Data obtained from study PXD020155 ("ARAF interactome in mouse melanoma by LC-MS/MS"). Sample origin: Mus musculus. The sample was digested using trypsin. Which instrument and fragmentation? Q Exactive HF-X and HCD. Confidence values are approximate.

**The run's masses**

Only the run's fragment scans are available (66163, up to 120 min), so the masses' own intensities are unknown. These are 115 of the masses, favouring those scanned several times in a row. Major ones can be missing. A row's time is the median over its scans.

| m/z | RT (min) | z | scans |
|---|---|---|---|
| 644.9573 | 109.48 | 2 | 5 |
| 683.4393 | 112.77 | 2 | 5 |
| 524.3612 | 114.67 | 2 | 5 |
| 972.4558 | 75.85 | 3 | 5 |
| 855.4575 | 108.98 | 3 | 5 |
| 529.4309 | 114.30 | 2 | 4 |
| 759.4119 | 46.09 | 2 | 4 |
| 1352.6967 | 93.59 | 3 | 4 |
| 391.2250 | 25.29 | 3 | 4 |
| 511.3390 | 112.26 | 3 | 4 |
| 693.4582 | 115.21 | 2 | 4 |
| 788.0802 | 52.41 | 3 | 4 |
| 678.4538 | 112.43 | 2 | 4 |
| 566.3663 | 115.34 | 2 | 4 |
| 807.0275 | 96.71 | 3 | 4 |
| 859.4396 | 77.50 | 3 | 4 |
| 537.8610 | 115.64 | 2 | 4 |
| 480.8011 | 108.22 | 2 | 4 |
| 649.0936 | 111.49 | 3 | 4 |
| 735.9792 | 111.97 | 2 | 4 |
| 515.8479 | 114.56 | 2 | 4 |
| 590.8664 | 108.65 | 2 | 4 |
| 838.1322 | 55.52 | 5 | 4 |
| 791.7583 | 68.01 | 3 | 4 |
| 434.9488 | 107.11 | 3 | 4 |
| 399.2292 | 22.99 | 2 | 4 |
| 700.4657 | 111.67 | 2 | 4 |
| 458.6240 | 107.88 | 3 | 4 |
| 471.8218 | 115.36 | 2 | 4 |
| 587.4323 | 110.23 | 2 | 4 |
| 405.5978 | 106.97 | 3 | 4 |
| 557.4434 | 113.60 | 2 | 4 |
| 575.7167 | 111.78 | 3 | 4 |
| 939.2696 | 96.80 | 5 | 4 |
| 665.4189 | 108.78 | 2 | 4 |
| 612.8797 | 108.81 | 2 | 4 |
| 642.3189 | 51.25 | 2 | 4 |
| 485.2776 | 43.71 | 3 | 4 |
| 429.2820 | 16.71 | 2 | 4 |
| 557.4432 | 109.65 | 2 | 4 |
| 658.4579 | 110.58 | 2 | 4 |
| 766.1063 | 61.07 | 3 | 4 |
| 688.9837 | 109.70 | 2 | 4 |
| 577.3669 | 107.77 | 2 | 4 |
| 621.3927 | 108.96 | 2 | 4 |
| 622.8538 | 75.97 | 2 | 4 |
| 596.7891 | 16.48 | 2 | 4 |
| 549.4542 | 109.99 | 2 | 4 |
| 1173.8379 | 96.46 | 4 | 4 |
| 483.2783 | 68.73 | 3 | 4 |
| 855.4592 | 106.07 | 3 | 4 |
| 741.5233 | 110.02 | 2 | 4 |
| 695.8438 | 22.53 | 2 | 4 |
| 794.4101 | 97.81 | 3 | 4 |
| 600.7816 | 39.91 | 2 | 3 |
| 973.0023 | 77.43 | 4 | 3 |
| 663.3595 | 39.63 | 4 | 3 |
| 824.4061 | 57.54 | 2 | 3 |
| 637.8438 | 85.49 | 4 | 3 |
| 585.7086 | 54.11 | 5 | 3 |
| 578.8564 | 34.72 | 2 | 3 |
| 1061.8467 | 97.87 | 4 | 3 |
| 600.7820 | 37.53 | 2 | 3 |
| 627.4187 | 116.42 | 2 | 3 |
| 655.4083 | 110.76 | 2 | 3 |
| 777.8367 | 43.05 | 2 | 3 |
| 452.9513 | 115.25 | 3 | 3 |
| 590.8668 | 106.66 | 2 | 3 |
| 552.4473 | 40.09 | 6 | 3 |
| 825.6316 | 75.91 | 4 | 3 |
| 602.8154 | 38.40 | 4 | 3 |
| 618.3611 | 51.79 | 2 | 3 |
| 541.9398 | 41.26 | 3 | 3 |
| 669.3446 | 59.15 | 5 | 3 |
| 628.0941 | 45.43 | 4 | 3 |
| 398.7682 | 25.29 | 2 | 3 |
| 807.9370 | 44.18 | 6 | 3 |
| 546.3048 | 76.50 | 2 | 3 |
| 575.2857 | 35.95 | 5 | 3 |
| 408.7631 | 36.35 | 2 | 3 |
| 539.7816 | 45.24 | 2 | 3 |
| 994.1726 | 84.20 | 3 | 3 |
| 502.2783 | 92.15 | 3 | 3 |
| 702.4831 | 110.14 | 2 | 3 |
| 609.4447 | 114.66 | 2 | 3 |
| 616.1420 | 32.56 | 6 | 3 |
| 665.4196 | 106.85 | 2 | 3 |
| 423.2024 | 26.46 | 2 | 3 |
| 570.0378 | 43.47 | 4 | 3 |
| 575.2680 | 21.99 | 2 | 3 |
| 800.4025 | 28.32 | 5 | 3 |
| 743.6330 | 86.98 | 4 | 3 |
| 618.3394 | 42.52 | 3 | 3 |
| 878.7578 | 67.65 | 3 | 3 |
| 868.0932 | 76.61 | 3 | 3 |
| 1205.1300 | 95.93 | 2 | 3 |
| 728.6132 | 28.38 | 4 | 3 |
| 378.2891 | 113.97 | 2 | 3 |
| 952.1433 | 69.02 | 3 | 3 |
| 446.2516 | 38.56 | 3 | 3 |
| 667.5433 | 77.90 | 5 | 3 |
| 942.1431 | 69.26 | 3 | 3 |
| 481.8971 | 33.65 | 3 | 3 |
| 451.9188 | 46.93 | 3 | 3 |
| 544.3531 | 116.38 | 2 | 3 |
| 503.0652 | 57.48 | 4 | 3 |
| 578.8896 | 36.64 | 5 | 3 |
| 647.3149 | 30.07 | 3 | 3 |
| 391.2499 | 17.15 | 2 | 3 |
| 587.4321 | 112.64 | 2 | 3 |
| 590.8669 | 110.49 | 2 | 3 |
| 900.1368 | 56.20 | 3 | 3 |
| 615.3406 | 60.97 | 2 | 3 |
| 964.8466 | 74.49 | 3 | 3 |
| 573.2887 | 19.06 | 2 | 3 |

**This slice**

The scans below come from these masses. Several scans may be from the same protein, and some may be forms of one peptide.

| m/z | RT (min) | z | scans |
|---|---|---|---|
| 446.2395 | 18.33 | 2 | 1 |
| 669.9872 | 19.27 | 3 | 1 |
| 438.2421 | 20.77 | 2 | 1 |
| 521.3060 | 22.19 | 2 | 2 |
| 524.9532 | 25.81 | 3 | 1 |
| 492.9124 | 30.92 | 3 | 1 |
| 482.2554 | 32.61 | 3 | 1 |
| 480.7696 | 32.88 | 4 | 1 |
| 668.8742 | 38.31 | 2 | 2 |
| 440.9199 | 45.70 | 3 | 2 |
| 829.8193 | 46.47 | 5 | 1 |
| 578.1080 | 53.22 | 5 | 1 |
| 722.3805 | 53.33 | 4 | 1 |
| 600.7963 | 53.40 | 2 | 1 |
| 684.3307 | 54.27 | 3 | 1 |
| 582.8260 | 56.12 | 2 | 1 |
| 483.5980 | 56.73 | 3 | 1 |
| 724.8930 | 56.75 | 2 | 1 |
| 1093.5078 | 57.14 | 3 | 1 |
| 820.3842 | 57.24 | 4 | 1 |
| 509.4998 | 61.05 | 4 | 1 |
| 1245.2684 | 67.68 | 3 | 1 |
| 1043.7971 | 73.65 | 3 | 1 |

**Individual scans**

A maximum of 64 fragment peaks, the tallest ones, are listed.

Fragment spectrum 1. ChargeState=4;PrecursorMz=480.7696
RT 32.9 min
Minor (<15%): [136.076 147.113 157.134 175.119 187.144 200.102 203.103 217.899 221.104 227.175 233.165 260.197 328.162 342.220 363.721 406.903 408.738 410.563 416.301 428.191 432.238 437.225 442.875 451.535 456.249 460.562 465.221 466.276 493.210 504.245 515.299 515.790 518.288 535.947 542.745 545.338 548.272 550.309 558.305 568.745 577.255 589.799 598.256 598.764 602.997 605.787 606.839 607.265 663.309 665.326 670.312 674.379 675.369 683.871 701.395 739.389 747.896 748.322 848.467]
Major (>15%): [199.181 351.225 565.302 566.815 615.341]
Top candidate: LLAQQHPPPPDRQIPGR
Assignment confidence: very strong, 99%
From: Protein PRRC2C (Prrc2c, Q3TLH4)
Ion assignments: 175.119 [y1], 199.181 [a2], 200.102 [internal AQ], 227.175 [b2], 328.162 [internal AQQ], 363.721 [y6++], 410.563 [y11+++], 456.249 [y12+++], 465.221 [internal AQQH], 504.245 [internal PPPPD], 518.288 [y9++], 558.305 [y10-NH3++], 565.302 [y15+++], 566.815 [y10++], 602.997 [y16+++], 615.341 [y11++], 683.871 [y12++], 739.389 [y13-NH3++], 747.896 [y13++]

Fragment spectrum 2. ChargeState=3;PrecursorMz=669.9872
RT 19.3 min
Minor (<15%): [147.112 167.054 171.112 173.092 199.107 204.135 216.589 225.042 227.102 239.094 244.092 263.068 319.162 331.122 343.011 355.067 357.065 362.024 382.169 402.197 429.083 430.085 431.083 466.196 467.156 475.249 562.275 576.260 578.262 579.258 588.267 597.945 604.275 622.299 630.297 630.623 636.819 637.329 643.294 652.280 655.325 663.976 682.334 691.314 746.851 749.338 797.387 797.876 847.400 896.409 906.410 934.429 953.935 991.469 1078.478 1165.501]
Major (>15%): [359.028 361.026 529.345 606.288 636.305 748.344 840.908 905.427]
Top candidate: TPESTENRKEVDEASSTK
Assignment confidence: very strong, 99%
From: Protein PRRC2C (Prrc2c, Q3TLH4)
Ion assignments: 147.112 [y1], 171.112 [a2], 199.107 [b2], 475.249 [y5-H2O], 578.262 [b10-NH3++], 622.299 [y6], 636.305 [b11++], 663.976 [parent-H2O+++], 682.334 [y12++], 746.851 [y13++], 749.338 [b13-H2O++], 797.387 [y14++], 840.908 [y15++], 896.409 [y16-H2O++], 905.427 [y16++], 953.935 [y17++]

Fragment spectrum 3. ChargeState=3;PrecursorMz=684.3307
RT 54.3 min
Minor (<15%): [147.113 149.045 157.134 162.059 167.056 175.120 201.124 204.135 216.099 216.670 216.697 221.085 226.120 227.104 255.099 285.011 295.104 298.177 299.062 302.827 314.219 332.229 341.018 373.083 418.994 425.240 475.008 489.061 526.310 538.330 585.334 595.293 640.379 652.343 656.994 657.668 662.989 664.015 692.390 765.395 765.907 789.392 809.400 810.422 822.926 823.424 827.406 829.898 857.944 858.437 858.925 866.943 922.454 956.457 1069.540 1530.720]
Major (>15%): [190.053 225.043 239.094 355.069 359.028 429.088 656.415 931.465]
Top candidate: [Acetyl]-M[Oxidation]ESDFYLRYYVGHKGK
Assignment confidence: very strong, 99%
From: Protein mago nashi homolog (Magoh, P61327)
Ion assignments: 147.113 [y1], 162.059 [a1], 190.053 [b1], 204.135 [y2], 255.099 [b2-CH4SO], 314.219 [y3-H2O], 332.229 [y3], 526.310 [y5], 692.390 [y11++], 765.907 [y12++], 823.424 [y13++], 857.944 [y14-H2O++], 858.437 [y14-NH3++], 866.943 [y14++], 922.454 [y15-H2O++], 931.465 [y15++]

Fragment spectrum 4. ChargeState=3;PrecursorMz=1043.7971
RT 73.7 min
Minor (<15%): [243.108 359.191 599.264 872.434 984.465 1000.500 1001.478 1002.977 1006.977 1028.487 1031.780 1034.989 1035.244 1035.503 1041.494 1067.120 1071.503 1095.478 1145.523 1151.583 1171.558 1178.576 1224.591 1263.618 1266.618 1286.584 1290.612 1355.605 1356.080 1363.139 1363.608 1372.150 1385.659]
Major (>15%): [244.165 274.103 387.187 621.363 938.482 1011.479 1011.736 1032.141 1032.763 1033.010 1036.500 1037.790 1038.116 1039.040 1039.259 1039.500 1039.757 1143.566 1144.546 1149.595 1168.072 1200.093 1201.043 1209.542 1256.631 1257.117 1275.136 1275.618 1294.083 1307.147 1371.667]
Top candidate: QGGQGDGIQVNSQFQQEFPSLQAAGDQEK and a calcium ion in place of two protons (+37.947 Da), position not fixed by the fragments
Assignment confidence: very weak, 30%
From: Protein PRRC2C (Prrc2c, Q3TLH4), if the peptide is right
Ion assignments: 243.108 [b3], 387.187 [y3-NH3], 1028.487 [y10-H2O], 1036.500 [b11-H2O], 1037.790 [parent-H2O+++], 1038.116 [parent-NH3+++], 1095.478 [y19++], 1143.566 [y11], 1290.612 [y12], 1294.083 [y23++]

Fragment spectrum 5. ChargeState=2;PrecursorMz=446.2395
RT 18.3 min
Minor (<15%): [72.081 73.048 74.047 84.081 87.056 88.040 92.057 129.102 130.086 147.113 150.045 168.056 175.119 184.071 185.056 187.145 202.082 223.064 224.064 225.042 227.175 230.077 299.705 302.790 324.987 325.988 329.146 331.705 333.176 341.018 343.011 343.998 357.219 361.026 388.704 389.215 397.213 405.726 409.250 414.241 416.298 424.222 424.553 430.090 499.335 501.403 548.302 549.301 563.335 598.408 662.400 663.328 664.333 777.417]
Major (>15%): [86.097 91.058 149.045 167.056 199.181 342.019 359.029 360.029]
Top candidate: NDVM[Oxidation]IRK
Assignment confidence: very strong, 99%
From: Protein mago nashi homolog (Magoh, P61327) (or a close relative)
Ion assignments: 72.081 [immonium V], 84.081 [immonium K-NH3], 86.097 [immonium L/I], 87.056 [a1], 88.040 [immonium D], 129.102 [y1-H2O], 130.086 [y1-NH3], 147.113 [y1], 202.082 [a2], 230.077 [b2], 299.705 [y5-CH4SO++], 329.146 [b3], 331.705 [y5++], 357.219 [y6-CH4SO++], 389.215 [y6++], 414.241 [parent-CH4SO++], 416.298 [y3], 499.335 [y4-CH4SO], 563.335 [y4], 598.408 [y5-CH4SO], 662.400 [y5], 777.417 [y6]

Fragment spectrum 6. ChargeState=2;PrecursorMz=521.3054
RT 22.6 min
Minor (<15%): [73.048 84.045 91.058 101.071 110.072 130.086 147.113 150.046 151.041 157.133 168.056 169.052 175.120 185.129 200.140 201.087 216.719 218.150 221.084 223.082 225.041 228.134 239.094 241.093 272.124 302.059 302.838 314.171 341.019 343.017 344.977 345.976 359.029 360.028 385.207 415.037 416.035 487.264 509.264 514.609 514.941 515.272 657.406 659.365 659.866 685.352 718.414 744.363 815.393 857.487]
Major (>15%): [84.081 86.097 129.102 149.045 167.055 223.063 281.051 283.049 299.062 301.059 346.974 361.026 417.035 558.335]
Top candidate: IAEAVPGRTK
Assignment confidence: strong, 90%
From: DnaJ homolog subfamily C member 2 (Dnajc2, P54103)
Ion assignments: 84.045 [immonium E-H2O], 84.081 [immonium K-NH3], 86.097 [immonium L/I], 129.102 [y1-H2O], 130.086 [y1-NH3], 147.113 [y1], 157.133 [a2], 185.129 [b2], 314.171 [b3], 385.207 [b4], 558.335 [y5], 657.406 [y6], 857.487 [y8]

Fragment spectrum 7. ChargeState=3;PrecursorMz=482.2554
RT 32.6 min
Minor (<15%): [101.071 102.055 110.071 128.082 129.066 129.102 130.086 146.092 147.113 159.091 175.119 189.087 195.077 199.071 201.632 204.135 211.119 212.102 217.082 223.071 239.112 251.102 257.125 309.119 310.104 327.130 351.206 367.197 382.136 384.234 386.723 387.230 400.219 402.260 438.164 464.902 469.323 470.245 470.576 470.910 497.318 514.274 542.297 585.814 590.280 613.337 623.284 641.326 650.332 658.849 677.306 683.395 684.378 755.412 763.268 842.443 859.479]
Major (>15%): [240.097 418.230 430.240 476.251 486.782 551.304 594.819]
Top candidate: QQSEISAAVERAR
Assignment confidence: very strong, 99%
From: Protein PRRC2C (Prrc2c, Q3TLH4)
Ion assignments: 101.071 [a1], 102.055 [immonium E], 175.119 [y1], 189.087 [internal SE-CO], 199.071 [internal SE-H2O], 201.632 [y3++], 217.082 [internal SE], 239.112 [b2-H2O], 240.097 [b2-NH3], 257.125 [b2], 327.130 [b3-NH3], 351.206 [y6++], 386.723 [y7++], 402.260 [y3], 430.240 [y8++], 476.251 [parent-H2O+++], 486.782 [y9++], 514.274 [y4-NH3], 542.297 [y10-H2O++], 551.304 [y10++], 585.814 [y11-H2O++], 594.819 [y11++], 613.337 [y5-NH3], 650.332 [y12-NH3++], 658.849 [y12++], 683.395 [y6-H2O], 684.378 [y6-NH3], 755.412 [y7-NH3], 842.443 [y8-NH3], 859.479 [y8]

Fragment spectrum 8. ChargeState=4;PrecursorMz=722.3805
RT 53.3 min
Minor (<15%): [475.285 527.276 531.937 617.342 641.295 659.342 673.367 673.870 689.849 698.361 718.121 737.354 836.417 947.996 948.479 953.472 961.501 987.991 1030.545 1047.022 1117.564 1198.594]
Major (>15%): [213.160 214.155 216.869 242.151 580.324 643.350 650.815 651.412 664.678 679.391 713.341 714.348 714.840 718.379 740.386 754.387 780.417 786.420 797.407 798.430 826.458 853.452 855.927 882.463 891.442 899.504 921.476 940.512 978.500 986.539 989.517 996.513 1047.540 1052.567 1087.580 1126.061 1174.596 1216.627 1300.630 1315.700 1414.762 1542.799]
Top candidate: QIPGRQGPFPSKPPVPDNDEIWKQR
Assignment confidence: weak, 60%
From: Protein PRRC2C (Prrc2c, Q3TLH4), if the peptide is right
Ion assignments: 214.155 [a2], 242.151 [b2], 531.937 [y13+++], 617.342 [y4], 650.815 [y10++], 718.121 [parent-NH3++++], 797.407 [y13++], 882.463 [y23+++], 947.996 [b18-H2O++], 948.479 [b18-NH3++], 1300.630 [y10]

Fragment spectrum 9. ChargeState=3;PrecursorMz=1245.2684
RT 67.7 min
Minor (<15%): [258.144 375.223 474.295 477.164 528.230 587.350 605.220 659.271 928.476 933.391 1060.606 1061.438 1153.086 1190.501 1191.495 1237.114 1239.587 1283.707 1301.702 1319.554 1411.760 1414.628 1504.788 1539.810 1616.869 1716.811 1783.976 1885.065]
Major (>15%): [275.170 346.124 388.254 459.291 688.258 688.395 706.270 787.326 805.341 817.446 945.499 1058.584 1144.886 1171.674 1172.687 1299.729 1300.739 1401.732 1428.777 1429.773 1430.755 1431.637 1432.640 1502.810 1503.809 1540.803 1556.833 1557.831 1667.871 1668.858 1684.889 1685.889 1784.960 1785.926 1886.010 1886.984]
Top candidate: SAGSPSSDQDEKQLGQDESTAITSEQNDILKVVEK
Assignment confidence: weak, 60%
From: Protein PRRC2C (Prrc2c, Q3TLH4), if the peptide is right
Ion assignments: 258.144 [y2-H2O], 375.223 [y3], 474.295 [y4], 659.271 [b13++], 1239.587 [parent-NH3+++], 1401.732 [y12], 1502.810 [y13], 1503.809 [y13 isotope]
Apparently also in the isolation window: SEEMQTVQQEQILQETQALQK [z=2] - 275.170 [y2], 346.124 [b3], 388.254 [y3], 459.291 [y4], 477.164 [b4], 587.350 [y5], 605.220 [b5], 688.395 [y6], 706.270 [b6], 805.341 [b7], 933.391 [b8], 945.499 [y8], 1058.584 [y9], 1190.501 [b10], 1299.729 [y11], 1431.637 [b12], 1556.833 [y13], 1684.889 [y14]

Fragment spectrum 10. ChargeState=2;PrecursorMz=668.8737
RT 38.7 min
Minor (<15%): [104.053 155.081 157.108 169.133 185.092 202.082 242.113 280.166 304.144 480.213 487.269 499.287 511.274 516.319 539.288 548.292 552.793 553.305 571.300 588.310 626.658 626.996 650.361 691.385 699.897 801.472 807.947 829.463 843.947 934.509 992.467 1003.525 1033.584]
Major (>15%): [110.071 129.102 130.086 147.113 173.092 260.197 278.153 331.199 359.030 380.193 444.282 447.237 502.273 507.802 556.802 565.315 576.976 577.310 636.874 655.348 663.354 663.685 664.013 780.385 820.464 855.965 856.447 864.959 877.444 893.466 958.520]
Top candidate: RM[Oxidation]PPPANLPSLK
Assignment confidence: strong, 90%
From: Protein PRRC2C (Prrc2c, Q3TLH4) (or a close relative)
Ion assignments: 104.053 [immonium M], 129.102 [y1-H2O], 130.086 [y1-NH3], 147.113 [y1], 260.197 [y2], 304.144 [b2], 444.282 [y4], 447.237 [b8++], 636.874 [parent-CH4SO++], 780.385 [b7], 829.463 [b8-CH4SO], 893.466 [b8]

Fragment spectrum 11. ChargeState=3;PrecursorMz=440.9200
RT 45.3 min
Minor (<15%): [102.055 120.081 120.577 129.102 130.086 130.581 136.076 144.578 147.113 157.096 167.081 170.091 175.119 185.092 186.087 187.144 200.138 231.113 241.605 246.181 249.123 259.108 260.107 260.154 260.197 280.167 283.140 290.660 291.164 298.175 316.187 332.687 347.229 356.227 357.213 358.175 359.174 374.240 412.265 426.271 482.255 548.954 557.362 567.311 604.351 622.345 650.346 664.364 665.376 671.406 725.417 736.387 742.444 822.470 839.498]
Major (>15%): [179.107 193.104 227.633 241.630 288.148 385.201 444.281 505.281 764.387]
Against scan 10, this peptide measures about 15.99 Da lighter. The peaks in common include that scan's y1, y2 and y4. Moved by the same mass: that scan's b2 to 288.148, b7 to 764.387.
Top candidate: RMPPPANLPSLK
Assignment confidence: very strong, 99%
From: Protein PRRC2C (Prrc2c, Q3TLH4) (or a close relative)
Ion assignments: 129.102 [y1-H2O], 130.086 [y1-NH3], 144.578 [b2++], 147.113 [y1], 157.096 [internal PS-CO], 167.081 [internal PS-H2O], 185.092 [internal PS], 186.087 [internal AN], 193.104 [b3++], 241.630 [b4++], 260.154 [a2], 260.197 [y2], 280.167 [internal LPS-H2O], 283.140 [internal PAN], 288.148 [b2], 298.175 [internal LPS], 347.229 [y3], 385.201 [b3], 426.271 [y4-H2O], 444.281 [y4], 482.255 [b4], 557.362 [y5], 622.345 [a6], 650.346 [b6], 671.406 [y6], 725.417 [y7-NH3], 736.387 [a7], 742.444 [y7], 764.387 [b7], 822.470 [y8-NH3], 839.498 [y8]

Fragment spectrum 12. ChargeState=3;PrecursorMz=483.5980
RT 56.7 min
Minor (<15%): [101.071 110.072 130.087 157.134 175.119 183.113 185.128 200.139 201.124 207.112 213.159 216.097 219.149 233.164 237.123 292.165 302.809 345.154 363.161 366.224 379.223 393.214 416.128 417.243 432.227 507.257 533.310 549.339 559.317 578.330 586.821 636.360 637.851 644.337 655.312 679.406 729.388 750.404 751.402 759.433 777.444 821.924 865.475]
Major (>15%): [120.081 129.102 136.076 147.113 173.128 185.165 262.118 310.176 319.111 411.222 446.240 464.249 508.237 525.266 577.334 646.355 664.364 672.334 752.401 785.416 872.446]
Top candidate: KYATLSLFNTYK
Assignment confidence: very strong, 99%
From: Protein PRRC2C (Prrc2c, Q3TLH4)
Ion assignments: 120.081 [immonium F], 129.102 [y1-H2O], 130.087 [y1-NH3], 136.076 [immonium Y], 147.113 [y1], 173.128 [internal LS-CO], 183.113 [internal LS-H2O], 201.124 [internal LS], 216.097 [internal NT], 262.118 [internal FN], 292.165 [b2], 310.176 [y2], 393.214 [y6++], 411.222 [y3], 446.240 [b4-H2O], 464.249 [b4], 507.257 [y4-H2O], 508.237 [y4-NH3], 525.266 [y4], 549.339 [a5], 559.317 [b5-H2O], 577.334 [b5], 646.355 [b6-H2O], 655.312 [y5-NH3], 664.364 [b6], 672.334 [y5], 759.433 [b7-H2O], 777.444 [b7], 785.416 [y6], 872.446 [y7]

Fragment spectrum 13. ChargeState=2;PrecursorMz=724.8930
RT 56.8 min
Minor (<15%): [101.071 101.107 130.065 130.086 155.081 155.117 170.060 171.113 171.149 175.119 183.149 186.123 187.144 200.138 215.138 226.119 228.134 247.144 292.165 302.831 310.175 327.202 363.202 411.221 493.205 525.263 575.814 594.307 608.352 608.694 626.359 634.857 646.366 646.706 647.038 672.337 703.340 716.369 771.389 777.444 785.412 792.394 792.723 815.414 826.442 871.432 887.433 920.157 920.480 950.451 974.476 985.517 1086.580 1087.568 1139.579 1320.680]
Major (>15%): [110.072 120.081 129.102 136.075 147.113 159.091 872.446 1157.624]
The same neutral mass as scan 12, in a different charge state and at about the same time. Shared peaks include scan 12's b7, y1, y2, y3, y4, y5, y6 and y7.
Top candidate: KYATLSLFNTYK
Assignment confidence: very strong, 99%
From: Protein PRRC2C (Prrc2c, Q3TLH4)
Ion assignments: 101.107 [a1], 120.081 [immonium F], 129.102 [y1-H2O], 130.086 [y1-NH3], 136.075 [immonium Y], 147.113 [y1], 292.165 [b2], 310.175 [y2], 363.202 [b3], 411.221 [y3], 525.263 [y4], 646.366 [b6-H2O], 672.337 [y5], 716.369 [parent-NH3++], 777.444 [b7], 785.412 [y6], 872.446 [y7], 985.517 [y8], 1086.580 [y9], 1157.624 [y10], 1320.680 [y11]

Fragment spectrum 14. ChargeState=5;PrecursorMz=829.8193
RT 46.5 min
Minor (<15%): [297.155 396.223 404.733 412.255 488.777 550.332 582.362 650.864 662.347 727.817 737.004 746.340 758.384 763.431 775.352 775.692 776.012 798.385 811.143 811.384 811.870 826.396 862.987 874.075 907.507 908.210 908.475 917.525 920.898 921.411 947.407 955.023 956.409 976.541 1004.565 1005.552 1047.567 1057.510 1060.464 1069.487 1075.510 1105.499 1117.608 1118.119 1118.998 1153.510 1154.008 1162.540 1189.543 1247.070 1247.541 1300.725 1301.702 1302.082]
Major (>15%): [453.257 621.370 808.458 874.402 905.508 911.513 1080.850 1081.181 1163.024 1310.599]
Top candidate: DGTGWASKQEQHEEEKAPEVSPAQPKPGVAAPPEVAPAPK
Assignment confidence: strong, 90%
From: Protein PRRC2C (Prrc2c, Q3TLH4)
Ion assignments: 297.155 [internal PAQ], 396.223 [y8-NH3++], 404.733 [y8++], 412.255 [y4], 453.257 [y9++], 488.777 [y10++], 550.332 [internal PKPGVA], 582.362 [y6], 650.864 [y14++], 727.817 [b13++], 746.340 [b20+++], 763.431 [y16++], 775.352 [b21+++], 775.692 [b21+++ isotope], 808.458 [y8], 826.396 [parent-NH3^5], 862.987 [y18++], 874.075 [b24+++], 874.402 [b24+++ isotope], 905.508 [y9], 911.513 [y19++], 920.898 [b16++], 947.407 [b17-H2O++], 955.023 [y20++], 956.409 [b17++], 976.541 [y10], 1004.565 [y21++], 1047.567 [y11], 1060.464 [b10], 1069.487 [b19++], 1080.850 [b31+++], 1081.181 [b31+++ isotope], 1117.608 [y23++], 1118.119 [y23++ isotope], 1118.998 [b20++], 1153.510 [b21-H2O++], 1154.008 [b21-NH3++], 1162.540 [b21++], 1300.725 [y14], 1302.082 [b24-NH3++], 1310.599 [b24++]

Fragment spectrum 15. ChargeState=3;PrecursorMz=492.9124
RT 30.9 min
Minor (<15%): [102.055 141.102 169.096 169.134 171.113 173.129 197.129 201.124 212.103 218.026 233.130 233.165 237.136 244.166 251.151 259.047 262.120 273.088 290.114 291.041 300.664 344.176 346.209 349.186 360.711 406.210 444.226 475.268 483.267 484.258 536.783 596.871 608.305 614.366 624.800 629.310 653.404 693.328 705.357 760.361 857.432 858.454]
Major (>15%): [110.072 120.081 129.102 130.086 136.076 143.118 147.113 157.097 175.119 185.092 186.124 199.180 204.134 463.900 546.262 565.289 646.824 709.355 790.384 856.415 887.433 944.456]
Top candidate: SPYGKGPPFNQER
Assignment confidence: very strong, 99%
From: Protein PRRC2C (Prrc2c, Q3TLH4)
Ion assignments: 102.055 [immonium E], 120.081 [immonium F], 136.076 [immonium Y], 157.097 [a2], 175.119 [y1], 185.092 [b2], 344.176 [b7++], 349.186 [internal YGK], 406.210 [internal YGKG], 444.226 [y7++], 463.900 [y12+++], 536.783 [y9++], 546.262 [y4], 565.289 [y10++], 646.824 [y11++], 693.328 [y5], 790.384 [y6], 887.433 [y7], 944.456 [y8]

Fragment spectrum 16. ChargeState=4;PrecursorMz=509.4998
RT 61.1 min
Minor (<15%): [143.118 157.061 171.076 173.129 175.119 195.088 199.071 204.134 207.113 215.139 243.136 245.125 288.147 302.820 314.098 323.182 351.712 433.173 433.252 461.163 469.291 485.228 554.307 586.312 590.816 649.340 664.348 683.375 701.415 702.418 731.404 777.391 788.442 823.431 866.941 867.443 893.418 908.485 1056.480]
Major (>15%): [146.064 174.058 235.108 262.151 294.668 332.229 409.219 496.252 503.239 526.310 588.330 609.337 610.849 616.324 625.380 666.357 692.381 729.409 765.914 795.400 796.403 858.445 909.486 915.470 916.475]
Compared with scan 3, the neutral mass is about 16.00 Da lighter. Shared peaks include scan 3's y2, y3, y5, y11++, y12++, y13++ and y14++. Moved by the same mass: that scan's b1 to 174.058.
Top candidate: [Acetyl]-MESDFYLRYYVGHKGK
Assignment confidence: very strong, 99%
From: Protein mago nashi homolog (Magoh, P61327)
Ion assignments: 146.064 [a1], 174.058 [b1], 204.134 [y2], 323.182 [internal GHK], 332.229 [y3], 469.291 [y4], 526.310 [y5], 554.307 [y9++], 610.849 [y10++], 625.380 [y6], 692.381 [y11++], 765.914 [y12++], 788.442 [y7], 823.431 [y13++], 866.941 [y14++], 867.443 [y14++ isotope]
Apparently also in the isolation window: MRQSILEGLSFSR [z=3] - 175.119 [y1], 262.151 [y2], 288.147 [b2], 409.219 [y3], 496.252 [y4], 503.239 [b4], 609.337 [y5], 616.324 [b5], 666.357 [y6], 729.409 [b6], 795.400 [y7], 858.445 [b7], 908.485 [y8], 915.470 [b8]

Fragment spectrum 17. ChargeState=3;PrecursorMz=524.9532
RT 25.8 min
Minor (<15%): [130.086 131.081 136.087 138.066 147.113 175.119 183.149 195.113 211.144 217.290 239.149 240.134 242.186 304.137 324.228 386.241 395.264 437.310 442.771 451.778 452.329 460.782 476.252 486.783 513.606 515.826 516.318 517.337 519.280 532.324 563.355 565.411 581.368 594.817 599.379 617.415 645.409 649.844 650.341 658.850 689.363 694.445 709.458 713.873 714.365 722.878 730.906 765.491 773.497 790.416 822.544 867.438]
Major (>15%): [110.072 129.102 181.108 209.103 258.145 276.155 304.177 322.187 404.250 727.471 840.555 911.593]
Relative to scan 7, this peptide measures about 128.09 Da heavier. Shared peaks include scan 7's y1, y9++, y11++ and y12++.
Top candidate: KQQSEISAAVERAR
Assignment confidence: strong, 90%
From: Protein PRRC2C (Prrc2c, Q3TLH4)
Ion assignments: 175.119 [y1], 239.149 [b2-H2O], 240.134 [b2-NH3], 486.783 [y9++], 519.280 [parent-NH3+++], 594.817 [y11++], 649.844 [y12-H2O++], 650.341 [y12-NH3++], 658.850 [y12++], 713.873 [y13-H2O++], 722.878 [y13++]
Apparently also in the isolation window: HAIPIIKEK [z=2] - 147.113 [y1], 209.103 [b2], 276.155 [y2], 322.187 [b3], 404.250 [y3], 517.337 [y4], 532.324 [b5], 645.409 [b6], 727.471 [y6], 840.555 [y7], 911.593 [y8]

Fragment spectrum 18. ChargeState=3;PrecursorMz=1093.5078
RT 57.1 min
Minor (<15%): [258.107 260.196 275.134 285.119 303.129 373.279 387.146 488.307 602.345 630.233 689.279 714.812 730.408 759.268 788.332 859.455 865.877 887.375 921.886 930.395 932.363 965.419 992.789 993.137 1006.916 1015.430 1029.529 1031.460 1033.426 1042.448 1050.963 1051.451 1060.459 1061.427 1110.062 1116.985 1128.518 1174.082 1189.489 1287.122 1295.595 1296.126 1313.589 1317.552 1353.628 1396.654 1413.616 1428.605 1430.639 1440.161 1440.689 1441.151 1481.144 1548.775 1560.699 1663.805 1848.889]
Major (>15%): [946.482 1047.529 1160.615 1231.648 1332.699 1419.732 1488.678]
Top candidate: SAGSPSSDQDEKQLGQDESTAITSEQNDILK
Assignment confidence: very strong, 99%
From: Protein PRRC2C (Prrc2c, Q3TLH4)
Ion assignments: 258.107 [internal EQ], 260.196 [y2], 275.134 [a4], 285.119 [b4-H2O], 303.129 [b4], 373.279 [y3], 488.307 [y4], 602.345 [y5], 630.233 [internal PSSDQD], 689.279 [b8], 730.408 [y6], 859.455 [y7], 865.877 [b17++], 921.886 [b18-NH3++], 930.395 [b18++], 932.363 [b10], 946.482 [y8], 1015.430 [b20-H2O++], 1029.529 [y9-H2O], 1047.529 [y9], 1051.451 [b21-NH3++], 1160.615 [y10], 1174.082 [y21++], 1189.489 [b12], 1231.648 [y11], 1287.122 [y23-NH3++], 1317.552 [b13], 1332.699 [y12], 1396.654 [y25++], 1413.616 [b14-NH3], 1419.732 [y13], 1430.639 [b14], 1440.161 [y26++], 1488.678 [y27++], 1548.775 [y14], 1663.805 [y15], 1848.889 [y17]

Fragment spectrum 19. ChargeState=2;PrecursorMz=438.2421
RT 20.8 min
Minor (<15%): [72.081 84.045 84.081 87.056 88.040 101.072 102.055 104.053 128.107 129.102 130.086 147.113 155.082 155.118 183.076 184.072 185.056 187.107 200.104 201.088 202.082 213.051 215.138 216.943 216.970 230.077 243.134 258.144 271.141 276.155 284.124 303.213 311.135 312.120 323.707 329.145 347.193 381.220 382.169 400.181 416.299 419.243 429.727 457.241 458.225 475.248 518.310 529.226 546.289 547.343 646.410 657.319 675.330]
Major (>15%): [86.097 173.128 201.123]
Relative to scan 5, the neutral mass is about 15.99 Da lighter. Shared peaks include scan 5's b2, b3, y1 and y3. Shifted by that mass, divided by the ion's charge: that scan's y4 to 547.343, y5 to 646.410, y5++ to 323.707, y6++ to 381.220.
Top candidate: NDVMIRK
Assignment confidence: very strong, 99%
From: Protein mago nashi homolog (Magoh, P61327) (or a close relative)
Ion assignments: 72.081 [immonium V], 84.081 [immonium K-NH3], 86.097 [immonium L/I], 87.056 [a1], 88.040 [immonium D], 104.053 [immonium M], 129.102 [y1-H2O], 130.086 [y1-NH3], 147.113 [y1], 202.082 [a2], 213.051 [b2-NH3], 230.077 [b2], 303.213 [y2], 311.135 [b3-H2O], 312.120 [b3-NH3], 323.707 [y5++], 329.145 [b3], 381.220 [y6++], 416.299 [y3], 429.727 [parent-NH3++], 547.343 [y4], 646.410 [y5]

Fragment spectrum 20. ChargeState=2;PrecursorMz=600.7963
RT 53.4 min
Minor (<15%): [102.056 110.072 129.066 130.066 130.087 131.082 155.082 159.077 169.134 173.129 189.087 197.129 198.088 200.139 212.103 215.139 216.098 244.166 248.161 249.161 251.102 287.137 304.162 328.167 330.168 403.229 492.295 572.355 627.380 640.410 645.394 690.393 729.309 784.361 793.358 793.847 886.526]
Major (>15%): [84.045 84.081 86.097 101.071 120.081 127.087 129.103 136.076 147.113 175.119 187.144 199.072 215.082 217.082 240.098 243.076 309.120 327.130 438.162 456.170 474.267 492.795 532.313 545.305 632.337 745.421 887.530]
Top candidate: [Gln->pyro-Glu]-QQSEISAAVER
Assignment confidence: very strong, 99%
From: Protein PRRC2C (Prrc2c, Q3TLH4)
Ion assignments: 84.045 [a1], 86.097 [immonium L/I], 101.071 [immonium Q], 102.056 [immonium E], 175.119 [y1], 212.103 [a2], 240.098 [b2], 287.137 [y2-NH3], 304.162 [y2], 309.120 [b3-H2O], 327.130 [b3], 330.168 [internal SEI], 403.229 [y3], 438.162 [b4-H2O], 456.170 [b4], 474.267 [y4], 545.305 [y5], 632.337 [y6], 745.421 [y7]

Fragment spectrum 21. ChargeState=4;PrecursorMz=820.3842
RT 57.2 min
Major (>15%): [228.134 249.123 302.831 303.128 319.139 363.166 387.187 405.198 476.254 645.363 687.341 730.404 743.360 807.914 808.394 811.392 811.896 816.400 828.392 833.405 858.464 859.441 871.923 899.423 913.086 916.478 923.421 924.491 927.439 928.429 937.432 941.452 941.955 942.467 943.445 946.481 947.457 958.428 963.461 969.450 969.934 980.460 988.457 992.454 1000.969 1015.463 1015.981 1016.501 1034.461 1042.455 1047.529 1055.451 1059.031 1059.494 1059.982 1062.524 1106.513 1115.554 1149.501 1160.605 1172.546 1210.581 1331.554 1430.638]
The same neutral mass as scan 18, in a different charge state and at about the same time. Shared peaks include scan 18's b4, b14, y6, y7, y8, y9 and y10.
Top candidate: SAGSPSSDQDEKQLGQDESTAITSEQNDILK
Assignment confidence: weak, 60%
From: Protein PRRC2C (Prrc2c, Q3TLH4), if the peptide is right
Ion assignments: 303.128 [b4], 730.404 [y6], 859.441 [y7], 946.481 [y8], 1047.529 [y9], 1160.605 [y10], 1430.638 [b14]

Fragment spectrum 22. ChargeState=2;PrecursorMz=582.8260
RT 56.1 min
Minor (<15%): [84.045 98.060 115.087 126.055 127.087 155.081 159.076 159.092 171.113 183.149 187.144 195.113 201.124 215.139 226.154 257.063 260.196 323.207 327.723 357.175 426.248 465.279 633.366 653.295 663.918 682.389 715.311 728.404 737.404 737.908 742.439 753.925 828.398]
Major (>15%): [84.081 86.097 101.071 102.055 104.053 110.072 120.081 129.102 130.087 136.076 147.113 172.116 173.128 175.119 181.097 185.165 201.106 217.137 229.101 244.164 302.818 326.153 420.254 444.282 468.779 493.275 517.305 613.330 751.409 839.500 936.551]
Compared with scan 11, the neutral mass is about 156.10 Da lighter. Shared peaks include that scan's y1, y2, y4, y7 and y8. Shifted by that mass: that scan's b3 to 229.101 (b2 here), b4 to 326.153 (b3 here).
Top candidate: MPPPANLPSLK
Assignment confidence: very strong, 99%
From: Protein PRRC2C (Prrc2c, Q3TLH4) (or a close relative)
Ion assignments: 84.081 [immonium K-NH3], 86.097 [immonium L/I], 104.053 [immonium M], 129.102 [y1-H2O], 130.087 [y1-NH3], 147.113 [y1], 173.128 [internal SL-CO], 195.113 [internal PP], 201.106 [a2], 201.124 [internal SL], 229.101 [b2], 260.196 [y2], 326.153 [b3], 420.254 [y8++], 444.282 [y4], 468.779 [y9++], 493.275 [internal PPANL], 517.305 [y10++], 742.439 [y7], 839.500 [y8], 936.551 [y9]

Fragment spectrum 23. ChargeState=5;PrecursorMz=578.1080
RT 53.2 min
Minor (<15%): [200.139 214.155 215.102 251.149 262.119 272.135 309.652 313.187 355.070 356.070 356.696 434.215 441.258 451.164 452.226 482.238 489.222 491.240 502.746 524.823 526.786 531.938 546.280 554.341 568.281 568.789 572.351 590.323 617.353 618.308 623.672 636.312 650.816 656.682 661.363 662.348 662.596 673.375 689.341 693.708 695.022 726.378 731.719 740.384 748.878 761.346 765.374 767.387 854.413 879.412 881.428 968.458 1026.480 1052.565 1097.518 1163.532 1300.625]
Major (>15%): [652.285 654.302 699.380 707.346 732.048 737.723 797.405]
Top candidate: QIPGRQGPFPSKPPVPDNDEIWKQR
Assignment confidence: weak, 60%
From: Protein PRRC2C (Prrc2c, Q3TLH4), if the peptide is right
Ion assignments: 214.155 [a2], 434.215 [y10+++], 531.938 [y13+++], 617.353 [y4], 650.816 [y10++], 748.878 [y12++], 797.405 [y13++], 1300.625 [y10]

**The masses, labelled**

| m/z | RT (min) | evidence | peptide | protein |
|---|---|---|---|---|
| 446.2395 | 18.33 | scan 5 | NDVM[Oxidation]IRK | Magoh (or a close relative) |
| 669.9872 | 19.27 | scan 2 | TPESTENRKEVDEASSTK | Prrc2c |
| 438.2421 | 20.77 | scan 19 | NDVMIRK | Magoh (or a close relative) |
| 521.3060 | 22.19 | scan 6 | IAEAVPGRTK | Dnajc2 |
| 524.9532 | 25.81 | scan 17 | KQQSEISAAVERAR | Prrc2c |
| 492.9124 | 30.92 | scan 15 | SPYGKGPPFNQER | Prrc2c |
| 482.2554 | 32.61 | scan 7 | QQSEISAAVERAR | Prrc2c |
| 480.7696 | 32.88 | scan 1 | LLAQQHPPPPDRQIPGR | Prrc2c |
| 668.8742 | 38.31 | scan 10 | RM[Oxidation]PPPANLPSLK | Prrc2c (or a close relative) |
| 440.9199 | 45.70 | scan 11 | RMPPPANLPSLK | Prrc2c (or a close relative) |
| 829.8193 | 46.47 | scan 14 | DGTGWASKQEQHEEEKAPEVSPAQPKPGVAAPPEVAPAPK | Prrc2c |
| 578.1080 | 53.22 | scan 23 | QIPGRQGPFPSKPPVPDNDEIWKQR (uncertain) | Prrc2c, if the peptide is right |
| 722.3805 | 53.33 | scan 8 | QIPGRQGPFPSKPPVPDNDEIWKQR (uncertain) | Prrc2c, if the peptide is right |
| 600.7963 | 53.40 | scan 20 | [Gln->pyro-Glu]-QQSEISAAVER | Prrc2c |
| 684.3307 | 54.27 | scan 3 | [Acetyl]-M[Oxidation]ESDFYLRYYVGHKGK | Magoh |
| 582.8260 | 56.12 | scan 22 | MPPPANLPSLK | Prrc2c (or a close relative) |
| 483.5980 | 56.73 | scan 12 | KYATLSLFNTYK | Prrc2c |
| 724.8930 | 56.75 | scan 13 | KYATLSLFNTYK | Prrc2c |
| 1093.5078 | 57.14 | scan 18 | SAGSPSSDQDEKQLGQDESTAITSEQNDILK | Prrc2c |
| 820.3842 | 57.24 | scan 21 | SAGSPSSDQDEKQLGQDESTAITSEQNDILK (uncertain) | Prrc2c, if the peptide is right |
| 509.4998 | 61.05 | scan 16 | [Acetyl]-MESDFYLRYYVGHKGK | Magoh |
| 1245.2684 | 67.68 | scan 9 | SAGSPSSDQDEKQLGQDESTAITSEQNDILKVVEK (uncertain) | Prrc2c, if the peptide is right |
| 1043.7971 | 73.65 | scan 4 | QGGQGDGIQVNSQFQQEFPSLQAAGDQEK with a calcium ion in place of two protons (+37.947 Da) (unlocalised) (only a guess) | Prrc2c, if the peptide is right |

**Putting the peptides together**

- Scans 1, 2, 7, 10, 11, 12, 13, 14, 15, 17, 18, 20 and 22: 11 peptides of Protein PRRC2C (Prrc2c, Q3TLH4). These scans cover residues 16-27, 55-66, 82-121, 186-216, 358-375, 389-401, 413-429 and 451-464 of its 2846 residues. 2 of the peptides could also come from a close relative. Scans 4, 8, 9, 21 and 23 may belong here too.
- Scans 3, 5, 16 and 19: 2 peptides of Protein mago nashi homolog (Magoh, P61327). These scans cover residues 1-16 and 42-48 of its 146 residues. 1 of the peptides could also come from a close relative.